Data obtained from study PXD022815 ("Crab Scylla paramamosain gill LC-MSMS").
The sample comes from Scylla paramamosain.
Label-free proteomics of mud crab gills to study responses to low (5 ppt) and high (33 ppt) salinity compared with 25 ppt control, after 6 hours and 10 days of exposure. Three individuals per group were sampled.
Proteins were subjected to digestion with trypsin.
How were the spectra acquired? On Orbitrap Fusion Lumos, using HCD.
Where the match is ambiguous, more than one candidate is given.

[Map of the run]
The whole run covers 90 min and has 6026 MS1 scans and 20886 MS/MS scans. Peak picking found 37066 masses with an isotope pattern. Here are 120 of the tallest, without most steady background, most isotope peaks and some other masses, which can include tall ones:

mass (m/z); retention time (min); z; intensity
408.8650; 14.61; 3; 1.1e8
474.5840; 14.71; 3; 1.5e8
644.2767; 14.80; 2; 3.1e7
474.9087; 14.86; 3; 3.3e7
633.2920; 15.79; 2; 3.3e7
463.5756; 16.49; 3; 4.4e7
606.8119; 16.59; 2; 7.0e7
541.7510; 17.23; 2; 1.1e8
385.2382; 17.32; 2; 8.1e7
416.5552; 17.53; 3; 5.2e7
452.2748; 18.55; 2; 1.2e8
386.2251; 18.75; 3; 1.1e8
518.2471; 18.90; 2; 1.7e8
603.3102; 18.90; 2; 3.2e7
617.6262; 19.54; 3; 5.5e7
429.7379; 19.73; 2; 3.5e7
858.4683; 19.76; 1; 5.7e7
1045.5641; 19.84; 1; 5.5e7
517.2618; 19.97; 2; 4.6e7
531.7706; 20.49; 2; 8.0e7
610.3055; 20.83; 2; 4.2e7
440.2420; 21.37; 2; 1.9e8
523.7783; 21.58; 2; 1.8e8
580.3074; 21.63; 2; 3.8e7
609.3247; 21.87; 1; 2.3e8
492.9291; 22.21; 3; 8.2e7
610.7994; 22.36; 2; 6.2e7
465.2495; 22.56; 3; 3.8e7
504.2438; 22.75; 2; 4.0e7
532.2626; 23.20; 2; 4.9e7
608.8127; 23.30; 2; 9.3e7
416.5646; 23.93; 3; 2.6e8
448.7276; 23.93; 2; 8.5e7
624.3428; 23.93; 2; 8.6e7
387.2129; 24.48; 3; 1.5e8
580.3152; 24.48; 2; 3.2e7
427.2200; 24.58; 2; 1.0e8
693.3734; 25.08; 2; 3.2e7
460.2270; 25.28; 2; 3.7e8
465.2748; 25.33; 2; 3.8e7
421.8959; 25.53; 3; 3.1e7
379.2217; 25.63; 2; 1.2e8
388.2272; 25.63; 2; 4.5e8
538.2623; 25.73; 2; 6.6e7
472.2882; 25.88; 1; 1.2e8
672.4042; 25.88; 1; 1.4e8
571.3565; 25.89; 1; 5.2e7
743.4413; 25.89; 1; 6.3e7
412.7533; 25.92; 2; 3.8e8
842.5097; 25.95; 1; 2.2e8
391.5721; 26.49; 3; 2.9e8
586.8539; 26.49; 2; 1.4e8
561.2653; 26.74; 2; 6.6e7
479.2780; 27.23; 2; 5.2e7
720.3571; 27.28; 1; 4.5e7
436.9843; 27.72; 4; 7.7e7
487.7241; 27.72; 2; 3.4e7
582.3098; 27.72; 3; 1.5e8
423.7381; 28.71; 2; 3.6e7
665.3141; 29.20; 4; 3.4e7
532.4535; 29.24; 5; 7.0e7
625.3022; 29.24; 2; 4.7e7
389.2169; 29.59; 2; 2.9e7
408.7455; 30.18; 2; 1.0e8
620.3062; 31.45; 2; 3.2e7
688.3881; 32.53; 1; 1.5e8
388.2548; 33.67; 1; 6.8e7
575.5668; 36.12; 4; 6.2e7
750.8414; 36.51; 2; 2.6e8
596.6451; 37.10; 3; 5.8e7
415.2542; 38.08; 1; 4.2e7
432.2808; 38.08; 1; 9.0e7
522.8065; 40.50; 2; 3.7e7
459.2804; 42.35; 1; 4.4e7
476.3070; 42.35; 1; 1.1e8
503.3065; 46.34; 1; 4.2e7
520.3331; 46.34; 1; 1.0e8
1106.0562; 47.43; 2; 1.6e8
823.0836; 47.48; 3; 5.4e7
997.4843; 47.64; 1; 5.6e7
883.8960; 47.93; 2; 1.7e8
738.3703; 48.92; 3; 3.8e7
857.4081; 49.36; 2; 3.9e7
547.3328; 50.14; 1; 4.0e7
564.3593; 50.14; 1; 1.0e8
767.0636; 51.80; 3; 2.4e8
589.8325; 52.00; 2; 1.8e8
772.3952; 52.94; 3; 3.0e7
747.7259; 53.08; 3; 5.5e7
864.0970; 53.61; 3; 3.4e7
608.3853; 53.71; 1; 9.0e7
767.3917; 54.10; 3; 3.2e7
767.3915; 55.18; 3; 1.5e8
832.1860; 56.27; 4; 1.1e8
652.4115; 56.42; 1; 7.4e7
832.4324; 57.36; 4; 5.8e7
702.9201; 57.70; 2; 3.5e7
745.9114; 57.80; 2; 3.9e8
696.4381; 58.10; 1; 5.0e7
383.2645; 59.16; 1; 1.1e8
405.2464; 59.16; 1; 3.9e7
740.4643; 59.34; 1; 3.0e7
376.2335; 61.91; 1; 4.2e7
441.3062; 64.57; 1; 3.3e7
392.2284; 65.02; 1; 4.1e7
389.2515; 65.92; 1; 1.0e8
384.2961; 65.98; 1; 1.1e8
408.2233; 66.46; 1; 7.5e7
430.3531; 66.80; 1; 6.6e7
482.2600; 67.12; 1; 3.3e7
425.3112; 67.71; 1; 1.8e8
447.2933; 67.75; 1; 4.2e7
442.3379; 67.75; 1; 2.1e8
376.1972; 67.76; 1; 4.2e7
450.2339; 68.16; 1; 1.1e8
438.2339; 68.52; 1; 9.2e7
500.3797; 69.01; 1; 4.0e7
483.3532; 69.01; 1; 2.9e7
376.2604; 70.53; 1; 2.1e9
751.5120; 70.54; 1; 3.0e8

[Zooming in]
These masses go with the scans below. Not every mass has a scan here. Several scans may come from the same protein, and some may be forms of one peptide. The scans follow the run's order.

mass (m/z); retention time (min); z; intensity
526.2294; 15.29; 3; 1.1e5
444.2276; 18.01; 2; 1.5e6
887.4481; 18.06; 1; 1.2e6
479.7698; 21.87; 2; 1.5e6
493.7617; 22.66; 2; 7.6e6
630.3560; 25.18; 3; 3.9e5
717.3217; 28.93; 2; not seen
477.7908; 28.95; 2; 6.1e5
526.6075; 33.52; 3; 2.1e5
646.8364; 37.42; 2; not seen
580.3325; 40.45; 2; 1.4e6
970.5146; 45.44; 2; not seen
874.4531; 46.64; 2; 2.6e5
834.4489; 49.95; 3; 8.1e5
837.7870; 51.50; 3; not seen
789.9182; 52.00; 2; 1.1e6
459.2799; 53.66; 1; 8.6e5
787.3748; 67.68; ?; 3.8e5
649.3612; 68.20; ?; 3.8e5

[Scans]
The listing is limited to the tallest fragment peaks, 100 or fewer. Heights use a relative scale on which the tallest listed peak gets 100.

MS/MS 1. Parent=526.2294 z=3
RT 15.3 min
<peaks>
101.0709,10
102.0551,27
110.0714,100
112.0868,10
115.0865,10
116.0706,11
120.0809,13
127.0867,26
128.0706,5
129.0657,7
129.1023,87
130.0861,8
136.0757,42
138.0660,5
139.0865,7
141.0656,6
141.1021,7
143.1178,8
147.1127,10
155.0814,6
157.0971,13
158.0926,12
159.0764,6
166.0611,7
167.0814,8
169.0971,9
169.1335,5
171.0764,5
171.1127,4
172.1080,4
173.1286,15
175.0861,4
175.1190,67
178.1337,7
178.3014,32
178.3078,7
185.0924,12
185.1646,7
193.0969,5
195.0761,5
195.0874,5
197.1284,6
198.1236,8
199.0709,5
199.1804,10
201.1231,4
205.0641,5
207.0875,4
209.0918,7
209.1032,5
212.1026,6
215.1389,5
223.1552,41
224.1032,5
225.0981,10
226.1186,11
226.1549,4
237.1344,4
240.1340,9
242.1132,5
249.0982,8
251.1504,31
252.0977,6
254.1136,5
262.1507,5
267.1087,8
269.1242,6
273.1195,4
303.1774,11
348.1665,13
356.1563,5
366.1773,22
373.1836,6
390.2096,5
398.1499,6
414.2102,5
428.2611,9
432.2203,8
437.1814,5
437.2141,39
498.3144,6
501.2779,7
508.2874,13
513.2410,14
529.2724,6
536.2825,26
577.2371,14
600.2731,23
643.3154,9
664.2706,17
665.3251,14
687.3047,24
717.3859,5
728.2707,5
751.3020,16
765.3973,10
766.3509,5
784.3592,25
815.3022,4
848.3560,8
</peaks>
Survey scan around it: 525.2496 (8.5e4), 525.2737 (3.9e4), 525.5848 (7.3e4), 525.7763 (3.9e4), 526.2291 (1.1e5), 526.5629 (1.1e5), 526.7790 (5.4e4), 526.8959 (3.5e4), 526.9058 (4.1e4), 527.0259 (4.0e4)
Matched peaks:
y1+ +R	175.1190
y3+ +M(+15.99)D	437.1814
y6+ +SGM(+15.99)	728.2707
y7+ +S	815.3022
b2+ +HI	251.1504
b3+ +D	366.1773
b4+ +A	437.2141
b5+ +V	536.2825
b6+ +E	665.3251
y1-NH3+	158.0926
y2-NH3+	273.1195
y3-CH4SO+	373.1836
y5-CH4SO+	577.2371
y6-CH4SO+	664.2706
y7-CH4SO+	751.3020
y8-CH4SO+	848.3560
b3-H2O+	348.1665
a2+	223.1552
a5+	508.2874
Imm-E	102.0551
Imm-H	110.0714
Imm-R-NH3	112.0868
Best candidate: HIDAVEPSSGM(+15.99)M(+15.99)DR
Confidence: 0.99
Source protein: Methyltransferase domain-containing protein (O3P69_019780, A0AAW0SX86)

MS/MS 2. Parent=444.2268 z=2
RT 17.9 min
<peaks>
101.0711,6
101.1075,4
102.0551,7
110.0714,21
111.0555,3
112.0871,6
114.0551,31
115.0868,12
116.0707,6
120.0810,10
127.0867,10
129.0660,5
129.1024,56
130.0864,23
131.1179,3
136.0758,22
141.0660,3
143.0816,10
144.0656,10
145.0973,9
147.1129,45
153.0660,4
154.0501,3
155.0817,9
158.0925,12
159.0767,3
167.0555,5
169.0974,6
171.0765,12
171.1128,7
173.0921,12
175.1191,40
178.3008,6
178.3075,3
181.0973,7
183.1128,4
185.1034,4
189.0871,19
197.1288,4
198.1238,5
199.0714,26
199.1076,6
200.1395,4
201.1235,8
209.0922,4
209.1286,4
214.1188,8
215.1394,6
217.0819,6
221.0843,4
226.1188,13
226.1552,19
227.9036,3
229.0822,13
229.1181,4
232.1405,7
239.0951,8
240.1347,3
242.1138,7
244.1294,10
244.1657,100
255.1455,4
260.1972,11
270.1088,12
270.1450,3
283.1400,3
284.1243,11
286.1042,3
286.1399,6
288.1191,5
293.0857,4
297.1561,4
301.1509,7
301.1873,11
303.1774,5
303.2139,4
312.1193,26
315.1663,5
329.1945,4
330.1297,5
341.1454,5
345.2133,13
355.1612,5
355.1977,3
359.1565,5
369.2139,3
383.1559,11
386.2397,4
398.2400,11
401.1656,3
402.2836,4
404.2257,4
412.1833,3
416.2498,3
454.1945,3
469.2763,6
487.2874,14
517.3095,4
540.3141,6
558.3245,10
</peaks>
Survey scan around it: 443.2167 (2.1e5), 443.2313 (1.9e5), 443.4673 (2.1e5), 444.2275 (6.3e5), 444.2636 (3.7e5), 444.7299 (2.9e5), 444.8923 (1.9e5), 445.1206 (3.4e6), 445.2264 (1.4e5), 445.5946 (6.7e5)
Matched peaks:
y1+ +K	147.1129
y2+ +P	244.1657
y3+ +T	345.2133
y4+ +A	416.2498
y5+ +A	487.2874
y6+ +A	558.3245
b1+ +(+42.01)-A	114.0551
b2+ +D	229.0822
b3+ +T	330.1297
b4+ +A	401.1656
y1-H2O+	129.1024
y1-NH3+	130.0864
y2-H2O+	226.1552
y4-H2O+	398.2400
y5-H2O+	469.2763
y6-H2O+	540.3141
b3-H2O+	312.1193
b4-H2O+	383.1559
b5-H2O+	454.1945
internal AAA	214.1188
internal TAA-H2O	226.1188
internal TAA	244.1294
internal DTA-H2O	270.1088
internal ATP	270.1450
internal DTA	288.1191
internal TAAA	315.1663
internal DTAA	359.1565
Imm-K	101.1075
Best candidate: (+42.01)-ADTAAATPK
Confidence: 0.99
Source protein: Histone H1-like protein (D2DSM6)

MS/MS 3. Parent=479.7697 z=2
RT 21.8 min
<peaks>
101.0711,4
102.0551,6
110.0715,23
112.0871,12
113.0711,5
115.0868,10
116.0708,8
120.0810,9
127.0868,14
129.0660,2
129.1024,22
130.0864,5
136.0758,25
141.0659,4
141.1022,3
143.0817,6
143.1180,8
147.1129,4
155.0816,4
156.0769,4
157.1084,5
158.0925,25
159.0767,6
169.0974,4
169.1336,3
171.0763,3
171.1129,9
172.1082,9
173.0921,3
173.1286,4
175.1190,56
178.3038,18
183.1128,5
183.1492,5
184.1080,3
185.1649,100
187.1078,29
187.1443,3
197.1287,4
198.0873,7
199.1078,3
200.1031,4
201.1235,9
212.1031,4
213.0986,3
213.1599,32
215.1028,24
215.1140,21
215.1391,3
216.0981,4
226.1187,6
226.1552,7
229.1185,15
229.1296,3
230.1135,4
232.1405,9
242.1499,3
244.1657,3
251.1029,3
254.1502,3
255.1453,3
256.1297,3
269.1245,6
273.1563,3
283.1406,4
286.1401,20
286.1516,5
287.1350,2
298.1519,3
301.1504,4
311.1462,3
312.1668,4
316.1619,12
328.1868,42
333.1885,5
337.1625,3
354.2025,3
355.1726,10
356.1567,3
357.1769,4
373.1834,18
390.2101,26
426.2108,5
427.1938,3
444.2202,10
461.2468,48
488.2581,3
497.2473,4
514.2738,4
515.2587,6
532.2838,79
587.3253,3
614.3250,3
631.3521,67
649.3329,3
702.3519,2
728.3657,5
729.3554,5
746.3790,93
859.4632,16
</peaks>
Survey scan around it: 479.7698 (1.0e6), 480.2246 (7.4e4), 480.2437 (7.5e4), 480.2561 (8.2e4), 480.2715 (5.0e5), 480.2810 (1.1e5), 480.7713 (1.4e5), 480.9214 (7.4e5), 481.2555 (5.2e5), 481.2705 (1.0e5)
Matched peaks:
y1+ +R	175.1190
y2+ +G	232.1405
y3+ +T	333.1885
y4+ +G	390.2101
y5+ +A	461.2468
y6+ +A	532.2838
y7+ +V	631.3521
y8+ +D	746.3790
y9+ +L	859.4632
b2+ +VL	213.1599
b3+ +D	328.1868
y1-H2O+	157.1084
y1-NH3+	158.0925
y2-NH3+	215.1140
y3-NH3+	316.1619
y4-NH3+	373.1834
y5-NH3+	444.2202
y6-H2O+	514.2738
y6-NH3+	515.2587
y7-NH3+	614.3250
y8-H2O+	728.3657
y8-NH3+	729.3554
a2+	185.1649
internal AG-CO	101.0711
internal AA-CO	115.0868
internal AG	129.0660
internal GT-H2O	141.0659
internal AA	143.0817
internal VA-CO	143.1180
internal GT	159.0767
internal VA	171.1129
internal DV-CO	187.1078
internal GTG-H2O	198.0873
internal AAG	200.1031
internal LD-CO	201.1235
internal AGT-H2O	212.1031
internal DV	215.1028
internal GTG	216.0981
internal LD	229.1185
internal AGT	230.1135
internal VAA	242.1499
internal DVA	286.1401
internal AGTG	287.1350
internal AAGT	301.1504
internal DVAA	357.1769
Imm-R-NH3	112.0871
Best candidate: VLDVAAGTGR
Confidence: 0.99
Source protein: Methyltransferase domain-containing protein (O3P69_019780, A0AAW0SX86)

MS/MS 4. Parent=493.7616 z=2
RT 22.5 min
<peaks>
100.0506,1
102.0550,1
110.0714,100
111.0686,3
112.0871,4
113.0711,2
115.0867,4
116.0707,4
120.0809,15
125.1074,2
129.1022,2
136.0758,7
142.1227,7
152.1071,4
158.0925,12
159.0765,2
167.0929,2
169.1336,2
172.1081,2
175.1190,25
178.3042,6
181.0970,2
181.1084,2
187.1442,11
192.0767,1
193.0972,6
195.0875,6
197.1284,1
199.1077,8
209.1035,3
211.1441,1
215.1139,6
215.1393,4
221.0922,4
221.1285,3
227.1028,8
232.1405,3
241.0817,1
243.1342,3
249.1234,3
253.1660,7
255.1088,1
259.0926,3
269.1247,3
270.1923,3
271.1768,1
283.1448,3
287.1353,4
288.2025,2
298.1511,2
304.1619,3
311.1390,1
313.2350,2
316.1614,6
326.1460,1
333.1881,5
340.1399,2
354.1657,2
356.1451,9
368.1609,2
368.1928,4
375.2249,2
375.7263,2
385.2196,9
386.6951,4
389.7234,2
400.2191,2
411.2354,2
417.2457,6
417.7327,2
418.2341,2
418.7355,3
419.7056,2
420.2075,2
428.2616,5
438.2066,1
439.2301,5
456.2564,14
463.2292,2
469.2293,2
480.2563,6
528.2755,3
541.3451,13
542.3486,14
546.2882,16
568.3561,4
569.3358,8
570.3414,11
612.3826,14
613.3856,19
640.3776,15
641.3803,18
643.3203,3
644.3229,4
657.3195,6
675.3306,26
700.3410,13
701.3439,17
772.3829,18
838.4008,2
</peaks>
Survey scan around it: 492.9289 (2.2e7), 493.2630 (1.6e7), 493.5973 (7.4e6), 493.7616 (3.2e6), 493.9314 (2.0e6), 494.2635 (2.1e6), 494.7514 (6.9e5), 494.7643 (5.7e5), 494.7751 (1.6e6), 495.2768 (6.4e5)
Matched peaks:
y1+ +R	175.1190
y2+ +I	288.2025
y3+ +E	417.2457
y4+ +E	546.2882
y5+ +E	675.3306
b2+ +LP	211.1441
y1-NH3+	158.0925
y2-NH3+	271.1768
y3-NH3+	400.2191
y4-H2O+	528.2755
y5-H2O+	657.3195
Imm-E	102.0550
Imm-R-NH3	112.0871
Best candidate: LPTEEEIR
Confidence: 0.90
Source protein: Transcription initiation factor TFIID subunit 1 (O3P69_018919, A0AAW0SH07)
Probably mixed in: IRDAIAHGYFTGR (3+), giving y2+ 232.1405, b2+ 270.1923, y3+ 333.1881, b3+ 385.2196, b4+ 456.2564, y4+ 480.2563, b6+ 640.3776, y5+ 643.3203, y6+ 700.3410

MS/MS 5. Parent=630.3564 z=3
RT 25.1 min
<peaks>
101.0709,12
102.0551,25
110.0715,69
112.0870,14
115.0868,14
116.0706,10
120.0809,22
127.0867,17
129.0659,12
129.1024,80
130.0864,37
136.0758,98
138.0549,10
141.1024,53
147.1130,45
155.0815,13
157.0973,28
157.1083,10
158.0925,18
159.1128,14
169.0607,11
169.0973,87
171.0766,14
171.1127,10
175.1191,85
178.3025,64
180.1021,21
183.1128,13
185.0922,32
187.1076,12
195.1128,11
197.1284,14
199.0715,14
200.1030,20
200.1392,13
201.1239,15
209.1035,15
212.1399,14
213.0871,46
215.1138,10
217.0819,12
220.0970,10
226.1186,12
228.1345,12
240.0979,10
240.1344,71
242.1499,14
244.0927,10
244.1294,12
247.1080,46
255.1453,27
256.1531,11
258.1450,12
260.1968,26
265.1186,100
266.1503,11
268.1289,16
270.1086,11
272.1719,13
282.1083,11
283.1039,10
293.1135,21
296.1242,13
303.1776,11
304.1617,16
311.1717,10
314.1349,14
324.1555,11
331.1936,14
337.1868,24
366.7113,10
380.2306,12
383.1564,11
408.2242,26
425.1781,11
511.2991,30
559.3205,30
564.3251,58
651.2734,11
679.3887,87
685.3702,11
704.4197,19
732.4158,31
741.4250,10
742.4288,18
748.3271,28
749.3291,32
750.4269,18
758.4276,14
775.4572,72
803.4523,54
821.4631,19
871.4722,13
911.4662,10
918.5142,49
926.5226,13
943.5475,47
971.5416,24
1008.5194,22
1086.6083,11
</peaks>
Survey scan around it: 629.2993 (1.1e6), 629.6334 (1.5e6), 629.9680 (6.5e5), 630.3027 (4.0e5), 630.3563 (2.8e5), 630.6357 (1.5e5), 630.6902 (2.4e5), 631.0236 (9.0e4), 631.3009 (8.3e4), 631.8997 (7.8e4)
Matched peaks:
y1+ +R	175.1191
y2+ +P	272.1719
y5+ +PAA	511.2991
y5++	256.1531
y7+ +PA	679.3887
y8+ +A	750.4269
y9+ +A	821.4631
y10+ +P	918.5142
y12+ +PA	1086.6083
b6+	564.3251
b7++ +P	331.1936
b8+ +A	732.4158
b8++	366.7113
b9+ +A	803.4523
b11+ +PA	971.5416
y1-H2O+	157.1083
y1-NH3+	158.0925
y2-NH3+	255.1453
a8+	704.4197
a9+	775.4572
a11+	943.5475
internal PAA	240.1344
internal PAP	266.1503
internal AAPA	311.1717
internal PAAP	337.1868
internal PAAPA	408.2242
Imm-R-NH3	112.0870
Best candidate: RPAAPAPAAPAPAAPAPAAPR
Confidence: 0.99
Source protein: Uncharacterized protein (O3P69_020269, A0AAW0TKJ5)

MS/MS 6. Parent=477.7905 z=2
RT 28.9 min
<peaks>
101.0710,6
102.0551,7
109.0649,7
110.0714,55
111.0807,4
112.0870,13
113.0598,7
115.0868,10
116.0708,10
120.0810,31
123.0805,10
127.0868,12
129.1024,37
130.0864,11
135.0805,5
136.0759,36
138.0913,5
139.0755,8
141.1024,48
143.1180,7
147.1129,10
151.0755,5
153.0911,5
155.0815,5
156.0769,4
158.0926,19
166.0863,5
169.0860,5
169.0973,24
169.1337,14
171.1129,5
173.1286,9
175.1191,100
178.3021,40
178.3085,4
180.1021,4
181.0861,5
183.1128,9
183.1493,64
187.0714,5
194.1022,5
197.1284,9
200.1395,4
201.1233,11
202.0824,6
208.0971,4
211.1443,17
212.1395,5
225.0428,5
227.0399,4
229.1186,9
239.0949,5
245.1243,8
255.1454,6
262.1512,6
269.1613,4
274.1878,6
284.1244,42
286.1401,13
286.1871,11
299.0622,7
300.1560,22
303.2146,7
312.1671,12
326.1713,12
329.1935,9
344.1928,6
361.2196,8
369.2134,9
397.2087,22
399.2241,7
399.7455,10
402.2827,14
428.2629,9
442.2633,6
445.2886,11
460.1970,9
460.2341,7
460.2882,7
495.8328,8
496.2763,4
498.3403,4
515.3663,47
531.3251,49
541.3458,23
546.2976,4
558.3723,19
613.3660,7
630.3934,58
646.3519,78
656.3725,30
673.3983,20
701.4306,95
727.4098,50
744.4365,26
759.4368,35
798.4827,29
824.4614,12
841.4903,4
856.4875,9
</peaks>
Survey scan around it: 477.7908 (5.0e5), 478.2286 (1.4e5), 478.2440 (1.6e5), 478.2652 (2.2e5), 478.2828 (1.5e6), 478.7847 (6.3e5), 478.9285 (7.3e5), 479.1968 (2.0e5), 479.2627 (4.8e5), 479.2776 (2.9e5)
Matched peaks:
y1+ +R	175.1191
y3+ +VK(+43.01)	445.2886
y4+ +L	558.3723
y5+ +D	673.3983
y6+ +A	744.4365
y7+ +P	841.4903
b2+ +LP	211.1443
b4+ +AD	397.2087
y1-NH3+	158.0926
y2-NH3+	329.1935
y3-NH3+	428.2629
y4-NH3+	541.3458
y5-NH3+	656.3725
y6-NH3+	727.4098
y7-NH3+	824.4614
a2+	183.1493
a4+	369.2134
internal PAD	284.1244
internal ADL	300.1560
internal ADLV	399.2241
internal PADLV	496.2763
Imm-R-NH3	112.0870
Best candidate: LPADLVK(+43.01)R
Confidence: 0.65
Next best: (+43.01)-LPADLVKR (prob. 0.10)
Source protein: Phosphate/phosphite/phosphonate ABC transporter substrate-binding protein (O3P69_000063, A0AAW0UVZ1), if the peptide is right

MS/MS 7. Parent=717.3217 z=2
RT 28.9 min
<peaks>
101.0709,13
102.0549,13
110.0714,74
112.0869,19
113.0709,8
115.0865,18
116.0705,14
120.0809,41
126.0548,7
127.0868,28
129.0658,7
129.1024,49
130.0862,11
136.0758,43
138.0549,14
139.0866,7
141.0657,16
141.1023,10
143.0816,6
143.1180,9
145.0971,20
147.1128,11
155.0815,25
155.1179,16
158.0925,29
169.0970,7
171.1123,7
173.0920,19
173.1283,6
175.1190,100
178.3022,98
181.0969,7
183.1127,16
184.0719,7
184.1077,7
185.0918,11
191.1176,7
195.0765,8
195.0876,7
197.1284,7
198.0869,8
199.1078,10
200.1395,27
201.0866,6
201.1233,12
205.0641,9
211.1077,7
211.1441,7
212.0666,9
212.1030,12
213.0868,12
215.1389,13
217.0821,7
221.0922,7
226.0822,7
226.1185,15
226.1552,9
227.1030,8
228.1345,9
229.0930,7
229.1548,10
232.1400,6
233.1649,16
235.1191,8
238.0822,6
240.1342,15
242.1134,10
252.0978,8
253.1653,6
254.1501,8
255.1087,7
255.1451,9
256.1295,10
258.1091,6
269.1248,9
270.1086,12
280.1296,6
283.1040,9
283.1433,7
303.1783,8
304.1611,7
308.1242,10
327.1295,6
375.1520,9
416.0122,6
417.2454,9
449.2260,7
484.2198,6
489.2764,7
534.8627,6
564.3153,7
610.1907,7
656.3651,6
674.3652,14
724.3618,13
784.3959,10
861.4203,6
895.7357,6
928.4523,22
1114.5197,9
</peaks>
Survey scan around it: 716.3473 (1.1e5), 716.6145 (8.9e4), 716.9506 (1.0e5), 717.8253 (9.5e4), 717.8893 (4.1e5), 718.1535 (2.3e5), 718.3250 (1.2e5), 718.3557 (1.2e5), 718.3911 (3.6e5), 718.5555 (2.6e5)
Matched peaks:
y1+ +R	175.1190
y2+ +E	304.1611
y3+ +I	417.2454
y4+ +F	564.3153
y6+ +GY	784.3959
y8+ +GS	928.4523
y10+ +GE	1114.5197
b2+ +TA	173.0920
y1-NH3+	158.0925
b2-H2O+	155.0815
b3-CH4SO+	256.1295
a2+	145.0971
internal SGY	308.1242
Imm-E	102.0549
Imm-R-NH3	112.0869
Imm-F	120.0809
Imm-Y	136.0758
Best candidate: TAM(+15.99)GEGSGYFIER
Confidence: 0.99
Source protein: Neuroglian (O3P69_003698, A0AAW0UF96)

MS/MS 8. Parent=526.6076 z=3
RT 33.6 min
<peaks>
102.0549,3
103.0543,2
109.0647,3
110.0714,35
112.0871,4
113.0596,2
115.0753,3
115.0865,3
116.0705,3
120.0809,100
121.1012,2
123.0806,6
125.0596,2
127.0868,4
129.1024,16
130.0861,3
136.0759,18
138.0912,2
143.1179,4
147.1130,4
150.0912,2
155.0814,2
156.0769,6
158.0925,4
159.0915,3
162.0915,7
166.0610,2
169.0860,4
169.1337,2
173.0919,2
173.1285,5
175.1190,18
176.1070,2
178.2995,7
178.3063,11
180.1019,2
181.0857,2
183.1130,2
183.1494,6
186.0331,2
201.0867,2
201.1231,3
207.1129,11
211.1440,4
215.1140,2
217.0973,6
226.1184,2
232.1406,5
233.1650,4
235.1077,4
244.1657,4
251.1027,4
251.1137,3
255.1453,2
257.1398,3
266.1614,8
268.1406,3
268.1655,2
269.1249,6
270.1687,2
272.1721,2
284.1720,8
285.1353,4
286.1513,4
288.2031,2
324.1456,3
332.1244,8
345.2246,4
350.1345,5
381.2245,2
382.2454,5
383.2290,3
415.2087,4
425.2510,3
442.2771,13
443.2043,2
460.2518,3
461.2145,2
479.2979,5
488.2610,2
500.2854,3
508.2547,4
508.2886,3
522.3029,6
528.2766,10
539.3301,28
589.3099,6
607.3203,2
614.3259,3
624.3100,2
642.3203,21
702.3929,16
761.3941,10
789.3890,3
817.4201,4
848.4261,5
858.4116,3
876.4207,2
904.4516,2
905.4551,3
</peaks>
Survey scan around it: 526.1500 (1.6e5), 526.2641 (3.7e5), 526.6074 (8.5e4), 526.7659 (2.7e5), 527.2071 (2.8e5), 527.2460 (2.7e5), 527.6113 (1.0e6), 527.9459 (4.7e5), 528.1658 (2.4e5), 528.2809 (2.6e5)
Matched peaks:
y1+ +K	147.1130
y2+ +H	284.1720
y4+ +GF	488.2610
y5+ +T	589.3099
y6+ +I	702.3929
b2+ +ER	286.1513
b4+ +LE	528.2766
b5+ +N	642.3203
b6+ +F	789.3890
b7+ +S	876.4207
y1-H2O+	129.1024
y1-NH3+	130.0861
y2-H2O+	266.1614
b2-H2O+	268.1406
b2-NH3+	269.1249
b3-H2O+	381.2245
b5-H2O+	624.3100
b7-H2O+	858.4116
a1+	102.0549
a4+	500.2854
a5+	614.3259
a6+	761.3941
a7+	848.4261
internal TGFH	443.2043
Imm-H	110.0714
Imm-R-NH3	112.0871
Imm-F	120.0809
Best candidate: ERLENFSITGFHK
Confidence: 0.99
Source protein: Phosphate/phosphite/phosphonate ABC transporter substrate-binding protein (O3P69_000063, A0AAW0UVZ1)

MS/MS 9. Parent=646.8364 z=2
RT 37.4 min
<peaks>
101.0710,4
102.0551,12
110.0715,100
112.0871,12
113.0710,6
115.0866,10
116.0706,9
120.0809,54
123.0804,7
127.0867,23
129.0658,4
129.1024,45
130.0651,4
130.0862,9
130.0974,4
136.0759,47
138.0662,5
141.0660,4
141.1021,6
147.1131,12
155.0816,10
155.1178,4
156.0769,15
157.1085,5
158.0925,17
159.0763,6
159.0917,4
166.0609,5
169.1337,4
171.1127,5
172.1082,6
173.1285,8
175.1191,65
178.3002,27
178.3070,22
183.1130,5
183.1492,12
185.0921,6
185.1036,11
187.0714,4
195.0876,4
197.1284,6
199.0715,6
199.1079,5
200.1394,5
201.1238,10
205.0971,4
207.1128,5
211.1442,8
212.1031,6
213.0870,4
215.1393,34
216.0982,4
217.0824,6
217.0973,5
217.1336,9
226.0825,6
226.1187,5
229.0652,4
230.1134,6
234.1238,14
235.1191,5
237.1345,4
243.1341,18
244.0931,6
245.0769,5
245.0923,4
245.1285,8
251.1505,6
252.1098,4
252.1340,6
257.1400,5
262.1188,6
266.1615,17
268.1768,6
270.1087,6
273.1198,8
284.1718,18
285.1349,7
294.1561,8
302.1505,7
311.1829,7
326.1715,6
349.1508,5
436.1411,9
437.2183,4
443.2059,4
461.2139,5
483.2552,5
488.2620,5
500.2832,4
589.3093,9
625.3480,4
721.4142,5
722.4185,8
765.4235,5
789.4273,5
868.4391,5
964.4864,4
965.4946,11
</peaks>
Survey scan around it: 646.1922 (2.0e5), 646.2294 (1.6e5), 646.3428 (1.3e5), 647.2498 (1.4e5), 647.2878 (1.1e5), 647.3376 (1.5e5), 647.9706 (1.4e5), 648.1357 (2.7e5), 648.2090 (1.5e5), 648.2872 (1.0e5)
Against scan 8, the neutral mass is about 285.14 Da lighter. The peaks in common include scan 8's y1+, y2+, y4+ and y5+. Moved by the same mass: that scan's b4+ to 243.1341 (b2+ here).
Matched peaks:
y1+ +K	147.1131
y2+ +H	284.1718
y4+ +GF	488.2620
y5+ +T	589.3093
y7+ +SI	789.4273
b2+ +LE	243.1341
y1-H2O+	129.1024
y1-NH3+	130.0862
y2-H2O+	266.1615
a2+	215.1393
internal NFS	349.1508
internal TGFH	443.2059
Imm-E	102.0551
Imm-H	110.0715
Imm-F	120.0809
Best candidate: LENFSITGFHK
Confidence: 0.99
Source protein: Phosphate/phosphite/phosphonate ABC transporter substrate-binding protein (O3P69_000063, A0AAW0UVZ1)

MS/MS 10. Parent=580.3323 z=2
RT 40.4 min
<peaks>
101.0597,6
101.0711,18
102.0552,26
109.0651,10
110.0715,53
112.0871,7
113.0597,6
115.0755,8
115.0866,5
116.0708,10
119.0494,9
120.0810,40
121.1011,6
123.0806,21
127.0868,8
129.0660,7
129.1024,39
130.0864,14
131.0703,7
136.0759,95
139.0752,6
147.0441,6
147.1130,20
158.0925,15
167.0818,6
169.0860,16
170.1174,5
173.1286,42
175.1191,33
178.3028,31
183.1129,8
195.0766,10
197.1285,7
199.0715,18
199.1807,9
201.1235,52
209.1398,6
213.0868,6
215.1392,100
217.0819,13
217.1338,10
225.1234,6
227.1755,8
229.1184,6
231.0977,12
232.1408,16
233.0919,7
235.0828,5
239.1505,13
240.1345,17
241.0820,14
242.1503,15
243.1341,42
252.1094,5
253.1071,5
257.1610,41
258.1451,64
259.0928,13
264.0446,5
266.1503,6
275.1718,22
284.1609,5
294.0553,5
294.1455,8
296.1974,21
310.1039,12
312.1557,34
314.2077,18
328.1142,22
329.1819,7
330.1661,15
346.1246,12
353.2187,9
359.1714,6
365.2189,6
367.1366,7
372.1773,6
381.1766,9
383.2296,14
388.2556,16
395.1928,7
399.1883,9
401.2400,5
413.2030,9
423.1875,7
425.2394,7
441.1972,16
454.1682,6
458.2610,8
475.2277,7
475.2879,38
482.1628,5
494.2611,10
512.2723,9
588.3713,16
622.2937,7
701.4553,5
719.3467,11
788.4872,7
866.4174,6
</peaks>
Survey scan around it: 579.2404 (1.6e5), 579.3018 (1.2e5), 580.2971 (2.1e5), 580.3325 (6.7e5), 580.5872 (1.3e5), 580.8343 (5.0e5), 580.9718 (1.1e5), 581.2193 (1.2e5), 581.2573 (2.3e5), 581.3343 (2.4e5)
Matched peaks:
y1+ +K	147.1130
y2+ +Q	275.1718
y3+ +L	388.2556
y4+ +S	475.2879
y5+ +L	588.3713
y6+ +L	701.4553
y7+ +S	788.4872
b2+ +IE	243.1341
b3+ +E	372.1773
y1-H2O+	129.1024
y1-NH3+	130.0864
y2-H2O+	257.1610
y2-NH3+	258.1451
y4-NH3+	458.2610
b2-H2O+	225.1234
b4-H2O+	441.1972
a2+	215.1392
internal SLL-H2O	296.1974
internal ESL-H2O	312.1557
internal SLL	314.2077
internal EES-H2O	328.1142
internal SLQ	329.1819
internal ESL	330.1661
internal EES	346.1246
internal SLLS	401.2400
Imm-Q	101.0711
Imm-E	102.0552
Best candidate: IEESLLSLQK
Confidence: 0.99
Source protein: Phosphate/phosphite/phosphonate ABC transporter substrate-binding protein (O3P69_000063, A0AAW0UVZ1)

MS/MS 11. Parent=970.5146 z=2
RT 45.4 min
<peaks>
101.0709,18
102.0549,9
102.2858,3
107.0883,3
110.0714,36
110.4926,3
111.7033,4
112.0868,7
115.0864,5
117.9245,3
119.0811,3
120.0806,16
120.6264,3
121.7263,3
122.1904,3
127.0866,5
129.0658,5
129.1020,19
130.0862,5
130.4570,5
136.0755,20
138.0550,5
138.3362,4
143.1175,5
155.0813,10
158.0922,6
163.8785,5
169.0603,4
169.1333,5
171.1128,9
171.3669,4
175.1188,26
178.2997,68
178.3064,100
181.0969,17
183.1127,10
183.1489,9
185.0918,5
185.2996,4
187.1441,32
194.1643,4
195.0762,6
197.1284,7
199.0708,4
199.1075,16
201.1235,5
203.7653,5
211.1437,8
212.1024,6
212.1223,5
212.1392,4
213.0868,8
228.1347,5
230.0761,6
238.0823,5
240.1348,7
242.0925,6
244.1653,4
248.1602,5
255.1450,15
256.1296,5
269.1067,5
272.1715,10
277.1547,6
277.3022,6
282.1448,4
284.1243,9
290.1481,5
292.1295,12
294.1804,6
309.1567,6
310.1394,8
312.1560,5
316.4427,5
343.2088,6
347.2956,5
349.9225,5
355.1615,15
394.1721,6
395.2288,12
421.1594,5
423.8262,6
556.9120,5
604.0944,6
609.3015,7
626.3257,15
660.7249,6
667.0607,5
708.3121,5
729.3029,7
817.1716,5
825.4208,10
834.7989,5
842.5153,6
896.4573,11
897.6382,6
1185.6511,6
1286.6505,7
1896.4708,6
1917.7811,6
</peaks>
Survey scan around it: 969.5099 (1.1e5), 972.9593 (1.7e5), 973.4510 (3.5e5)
Matched peaks:
y1+ +R	175.1188
y2+ +P	272.1715
y3+ +A	343.2088
y6+ +PGE	626.3257
y9+ +GAA	825.4208
y10+ +A	896.4573
y13+ +YQV	1286.6505
y1-NH3+	158.0922
y2-NH3+	255.1450
y6-NH3+	609.3015
b2-H2O+	197.1284
a2+	187.1441
Imm-Q	101.0709
Imm-E	102.0549
Imm-R-NH3	112.0868
Imm-Y	136.0755
Best candidate: TIQPTIYQVAGAAPGEAPR
Confidence: 0.90
Source protein: Uncharacterized protein (O3P69_020269, A0AAW0TKJ5)

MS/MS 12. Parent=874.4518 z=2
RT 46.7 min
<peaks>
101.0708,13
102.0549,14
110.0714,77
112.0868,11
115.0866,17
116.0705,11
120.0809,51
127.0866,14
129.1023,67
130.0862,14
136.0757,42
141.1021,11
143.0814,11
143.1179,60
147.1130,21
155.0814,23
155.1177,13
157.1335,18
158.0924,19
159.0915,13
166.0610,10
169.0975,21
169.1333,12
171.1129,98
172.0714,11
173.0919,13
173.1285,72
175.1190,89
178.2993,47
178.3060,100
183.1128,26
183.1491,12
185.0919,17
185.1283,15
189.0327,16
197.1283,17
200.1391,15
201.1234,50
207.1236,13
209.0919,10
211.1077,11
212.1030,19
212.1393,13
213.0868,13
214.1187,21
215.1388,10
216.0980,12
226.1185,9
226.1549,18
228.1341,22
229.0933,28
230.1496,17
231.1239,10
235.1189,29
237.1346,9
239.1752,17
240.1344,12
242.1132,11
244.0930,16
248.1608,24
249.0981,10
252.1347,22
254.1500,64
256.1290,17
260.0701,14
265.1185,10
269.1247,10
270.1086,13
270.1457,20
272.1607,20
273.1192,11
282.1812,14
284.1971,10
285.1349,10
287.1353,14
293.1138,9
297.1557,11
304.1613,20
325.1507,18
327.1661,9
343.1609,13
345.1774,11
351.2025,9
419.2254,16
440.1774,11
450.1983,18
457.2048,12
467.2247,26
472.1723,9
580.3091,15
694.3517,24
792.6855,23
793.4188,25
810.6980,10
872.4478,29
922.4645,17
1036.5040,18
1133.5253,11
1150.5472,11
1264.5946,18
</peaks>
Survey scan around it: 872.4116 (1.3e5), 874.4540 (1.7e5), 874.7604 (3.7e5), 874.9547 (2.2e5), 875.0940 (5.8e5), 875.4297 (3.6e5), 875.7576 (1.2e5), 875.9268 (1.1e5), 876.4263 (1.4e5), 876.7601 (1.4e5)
Matched peaks:
y1+ +R	175.1190
y2+ +E	304.1613
y3+ +Y	467.2247
y4+ +I	580.3091
y5+ +N	694.3517
y6+ +V	793.4188
y7+ +E	922.4645
y8+ +N	1036.5040
y9+ +N	1150.5472
y10+ +N	1264.5946
b2+ +VA	171.1129
b3+ +L	284.1971
y1-NH3+	158.0924
y2-NH3+	287.1353
y3-NH3+	450.1983
y9-NH3+	1133.5253
a2+	143.1179
internal ALS-H2O	254.1500
internal ALS	272.1607
internal NEV-H2O	325.1507
internal NEV	343.1609
internal NNEV	457.2048
Imm-E	102.0549
Imm-R-NH3	112.0868
Imm-Y	136.0757
Best candidate: VALSLNNNEVNIYER
Confidence: 0.99
Source protein: Actin-related protein 2/3 complex subunit (O3P69_004997, A0AAW0UEP1)

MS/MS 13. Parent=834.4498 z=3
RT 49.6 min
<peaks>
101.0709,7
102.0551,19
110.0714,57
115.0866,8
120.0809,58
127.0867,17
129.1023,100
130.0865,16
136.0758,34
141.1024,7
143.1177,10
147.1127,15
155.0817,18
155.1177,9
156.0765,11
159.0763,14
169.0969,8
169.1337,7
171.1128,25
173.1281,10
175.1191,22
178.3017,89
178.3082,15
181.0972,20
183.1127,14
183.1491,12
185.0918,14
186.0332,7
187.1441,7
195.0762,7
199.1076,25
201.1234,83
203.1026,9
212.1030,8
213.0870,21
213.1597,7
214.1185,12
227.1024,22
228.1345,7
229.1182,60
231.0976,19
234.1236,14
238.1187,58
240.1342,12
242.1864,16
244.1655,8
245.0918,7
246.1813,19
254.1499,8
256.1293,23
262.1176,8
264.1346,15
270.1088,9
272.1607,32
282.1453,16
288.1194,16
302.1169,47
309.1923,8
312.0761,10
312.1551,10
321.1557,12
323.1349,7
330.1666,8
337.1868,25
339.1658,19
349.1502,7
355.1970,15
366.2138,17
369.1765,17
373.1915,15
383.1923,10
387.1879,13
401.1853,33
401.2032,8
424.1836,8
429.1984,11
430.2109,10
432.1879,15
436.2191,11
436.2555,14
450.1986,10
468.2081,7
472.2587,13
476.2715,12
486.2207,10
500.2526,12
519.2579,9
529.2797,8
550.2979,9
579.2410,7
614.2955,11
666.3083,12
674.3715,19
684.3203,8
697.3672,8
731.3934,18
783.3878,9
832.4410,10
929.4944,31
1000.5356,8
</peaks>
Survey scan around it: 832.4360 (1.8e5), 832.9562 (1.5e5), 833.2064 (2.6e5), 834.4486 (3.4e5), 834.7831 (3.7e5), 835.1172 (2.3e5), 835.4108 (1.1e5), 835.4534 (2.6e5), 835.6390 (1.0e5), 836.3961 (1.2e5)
Matched peaks:
y1+ +K	147.1127
y2+ +V	246.1813
y4+ +TE	476.2715
y6+ +PT	674.3715
y7+ +G	731.3934
y8+ +T	832.4410
y9+ +P	929.4944
y10+ +A	1000.5356
b2+ +VE	229.1182
b3+ +T	330.1666
b4+ +G	387.1879
y1-H2O+	129.1023
y1-NH3+	130.0865
b3-H2O+	312.1551
b4-H2O+	369.1765
a2+	201.1234
internal PTG-H2O	238.1187
internal TGI-H2O	254.1499
internal PTG	256.1293
internal ETG-H2O	270.1088
internal TGI	272.1607
internal ETG	288.1194
internal PGM(+15.99)	302.1169
internal PGM(+15.99)V	401.1853
internal ETGI	401.2032
internal PTTE	429.1984
internal KPGM(+15.99)	430.2109
internal PGM(+15.99)VV	500.2526
internal PGM(+15.99)VVN	614.2955
Imm-E	102.0551
Imm-F	120.0809
Best candidate: VETGILKPGM(+15.99)VVNFAPTGPTTEVK
Confidence: 0.90
Source protein: Elongation factor 1-alpha (O3P69_014896, I6UGH0)

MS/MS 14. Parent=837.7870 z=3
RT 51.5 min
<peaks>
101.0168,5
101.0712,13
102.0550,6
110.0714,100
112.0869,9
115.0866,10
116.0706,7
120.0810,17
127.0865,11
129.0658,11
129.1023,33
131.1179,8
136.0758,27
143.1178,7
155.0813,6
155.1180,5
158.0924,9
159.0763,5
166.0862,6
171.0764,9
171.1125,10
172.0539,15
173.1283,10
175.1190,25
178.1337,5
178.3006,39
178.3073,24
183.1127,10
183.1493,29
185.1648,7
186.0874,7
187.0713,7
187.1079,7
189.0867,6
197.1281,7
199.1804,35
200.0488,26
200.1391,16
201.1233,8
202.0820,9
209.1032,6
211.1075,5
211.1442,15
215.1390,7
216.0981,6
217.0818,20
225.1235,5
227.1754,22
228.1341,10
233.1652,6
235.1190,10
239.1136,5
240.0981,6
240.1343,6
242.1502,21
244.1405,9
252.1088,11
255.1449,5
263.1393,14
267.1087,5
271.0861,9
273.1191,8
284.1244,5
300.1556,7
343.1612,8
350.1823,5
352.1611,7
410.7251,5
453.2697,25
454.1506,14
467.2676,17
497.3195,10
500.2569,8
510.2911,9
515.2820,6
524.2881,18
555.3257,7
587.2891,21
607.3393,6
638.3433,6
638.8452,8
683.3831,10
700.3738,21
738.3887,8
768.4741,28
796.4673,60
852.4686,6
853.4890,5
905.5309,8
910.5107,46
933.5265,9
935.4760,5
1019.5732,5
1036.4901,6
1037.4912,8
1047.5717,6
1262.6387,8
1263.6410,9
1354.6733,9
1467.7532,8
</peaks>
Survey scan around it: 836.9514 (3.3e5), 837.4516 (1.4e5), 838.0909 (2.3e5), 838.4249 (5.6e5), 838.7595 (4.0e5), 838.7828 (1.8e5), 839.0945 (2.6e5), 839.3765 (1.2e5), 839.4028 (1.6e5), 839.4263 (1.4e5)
Matched peaks: no ion series assigned
Best candidate: unidentified

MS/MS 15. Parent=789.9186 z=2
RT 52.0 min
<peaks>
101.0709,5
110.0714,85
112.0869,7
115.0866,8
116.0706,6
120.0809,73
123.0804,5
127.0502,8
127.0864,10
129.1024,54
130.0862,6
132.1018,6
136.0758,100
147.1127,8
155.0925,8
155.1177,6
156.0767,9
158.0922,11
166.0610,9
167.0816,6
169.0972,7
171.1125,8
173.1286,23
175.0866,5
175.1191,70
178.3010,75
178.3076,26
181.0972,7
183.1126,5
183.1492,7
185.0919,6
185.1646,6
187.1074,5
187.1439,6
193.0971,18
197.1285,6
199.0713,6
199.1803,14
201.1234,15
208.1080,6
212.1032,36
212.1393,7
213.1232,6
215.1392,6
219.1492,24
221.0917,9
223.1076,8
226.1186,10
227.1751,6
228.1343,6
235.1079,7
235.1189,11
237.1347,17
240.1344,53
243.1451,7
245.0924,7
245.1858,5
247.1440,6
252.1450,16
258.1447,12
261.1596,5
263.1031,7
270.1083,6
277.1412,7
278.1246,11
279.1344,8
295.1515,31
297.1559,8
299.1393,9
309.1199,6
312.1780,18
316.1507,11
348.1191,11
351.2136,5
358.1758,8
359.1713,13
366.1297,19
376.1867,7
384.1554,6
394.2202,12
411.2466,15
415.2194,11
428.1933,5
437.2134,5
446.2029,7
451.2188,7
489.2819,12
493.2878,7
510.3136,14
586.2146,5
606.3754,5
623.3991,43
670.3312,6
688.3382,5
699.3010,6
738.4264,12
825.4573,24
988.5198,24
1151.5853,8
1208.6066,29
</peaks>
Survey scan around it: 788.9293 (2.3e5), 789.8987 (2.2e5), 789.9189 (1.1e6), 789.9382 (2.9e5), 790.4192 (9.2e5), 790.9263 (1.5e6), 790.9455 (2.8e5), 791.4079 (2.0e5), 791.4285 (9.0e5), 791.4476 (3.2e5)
Matched peaks:
y1+ +R	175.1191
y2+ +H	312.1780
y3+ +V	411.2466
y4+ +V	510.3136
y5+ +I	623.3991
y6+ +D	738.4264
y7+ +S	825.4573
y8+ +Y	988.5198
y9+ +Y	1151.5853
y10+ +G	1208.6066
b3+ +GSL	258.1447
y1-NH3+	158.0922
y2-NH3+	295.1515
y3-NH3+	394.2202
y4-NH3+	493.2878
y5-NH3+	606.3754
b2-H2O+	127.0502
b3-H2O+	240.1344
internal SDI	316.1507
internal YSD-H2O	348.1191
internal YSD	366.1297
internal GYY	384.1554
internal SDIV	415.2194
Imm-H	110.0714
Imm-R-NH3	112.0869
Imm-Y	136.0758
Best candidate: GSLLGYYSDIVVHR
Confidence: 0.99
Source protein: Phosphate/phosphite/phosphonate ABC transporter substrate-binding protein (O3P69_000063, A0AAW0UVZ1)

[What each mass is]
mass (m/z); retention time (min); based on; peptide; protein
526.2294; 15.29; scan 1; HIDAVEPSSGM(+15.99)M(+15.99)DR; Methyltransferase domain-containing protein (A0AAW0SX86)
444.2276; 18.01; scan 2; (+42.01)-ADTAAATPK; Histone H1-like protein (D2DSM6)
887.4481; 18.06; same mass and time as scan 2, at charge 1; (+42.01)-ADTAAATPK; Histone H1-like protein (D2DSM6)
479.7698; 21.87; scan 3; VLDVAAGTGR; Methyltransferase domain-containing protein (A0AAW0SX86)
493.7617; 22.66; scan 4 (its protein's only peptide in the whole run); LPTEEEIR; Transcription initiation factor TFIID subunit 1 (A0AAW0SH07) (rests on one peptide)
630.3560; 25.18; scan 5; RPAAPAPAAPAPAAPAPAAPR; Uncharacterized protein (A0AAW0TKJ5)
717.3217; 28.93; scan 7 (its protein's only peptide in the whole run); TAM(+15.99)GEGSGYFIER; Neuroglian (A0AAW0UF96) (rests on one peptide)
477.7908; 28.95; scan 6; LPADLVK(+43.01)R (uncertain); Phosphate/phosphite/phosphonate ABC transporter substrate-binding protein (A0AAW0UVZ1), if the peptide is right
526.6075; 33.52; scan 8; ERLENFSITGFHK; Phosphate/phosphite/phosphonate ABC transporter substrate-binding protein (A0AAW0UVZ1)
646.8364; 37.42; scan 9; LENFSITGFHK; Phosphate/phosphite/phosphonate ABC transporter substrate-binding protein (A0AAW0UVZ1)
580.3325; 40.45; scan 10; IEESLLSLQK; Phosphate/phosphite/phosphonate ABC transporter substrate-binding protein (A0AAW0UVZ1)
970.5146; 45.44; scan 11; TIQPTIYQVAGAAPGEAPR; Uncharacterized protein (A0AAW0TKJ5)
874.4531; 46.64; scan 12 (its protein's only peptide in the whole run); VALSLNNNEVNIYER; Actin-related protein 2/3 complex subunit (A0AAW0UEP1) (rests on one peptide)
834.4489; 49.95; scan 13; VETGILKPGM(+15.99)VVNFAPTGPTTEVK; Elongation factor 1-alpha (I6UGH0)
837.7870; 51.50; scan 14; unknown; -
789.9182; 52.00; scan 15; GSLLGYYSDIVVHR; Phosphate/phosphite/phosphonate ABC transporter substrate-binding protein (A0AAW0UVZ1)
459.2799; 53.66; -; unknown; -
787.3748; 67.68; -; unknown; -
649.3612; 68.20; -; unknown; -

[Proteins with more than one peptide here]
- Scans 1 and 3: 2 peptides of Methyltransferase domain-containing protein (O3P69_019780, A0AAW0SX86). These scans cover residues 393-402 and 414-427 of its 543 residues.
- Scans 5 and 11: 2 peptides of Uncharacterized protein (O3P69_020269, A0AAW0TKJ5). These scans cover residues 334-352 and 647-667 of its 1414 residues.
- Scans 8, 9, 10 and 15: 4 peptides of Phosphate/phosphite/phosphonate ABC transporter substrate-binding protein (O3P69_000063, A0AAW0UVZ1). These scans cover residues 135-148, 266-275 and 281-293 of its 319 residues. Scan 6 may belong here too.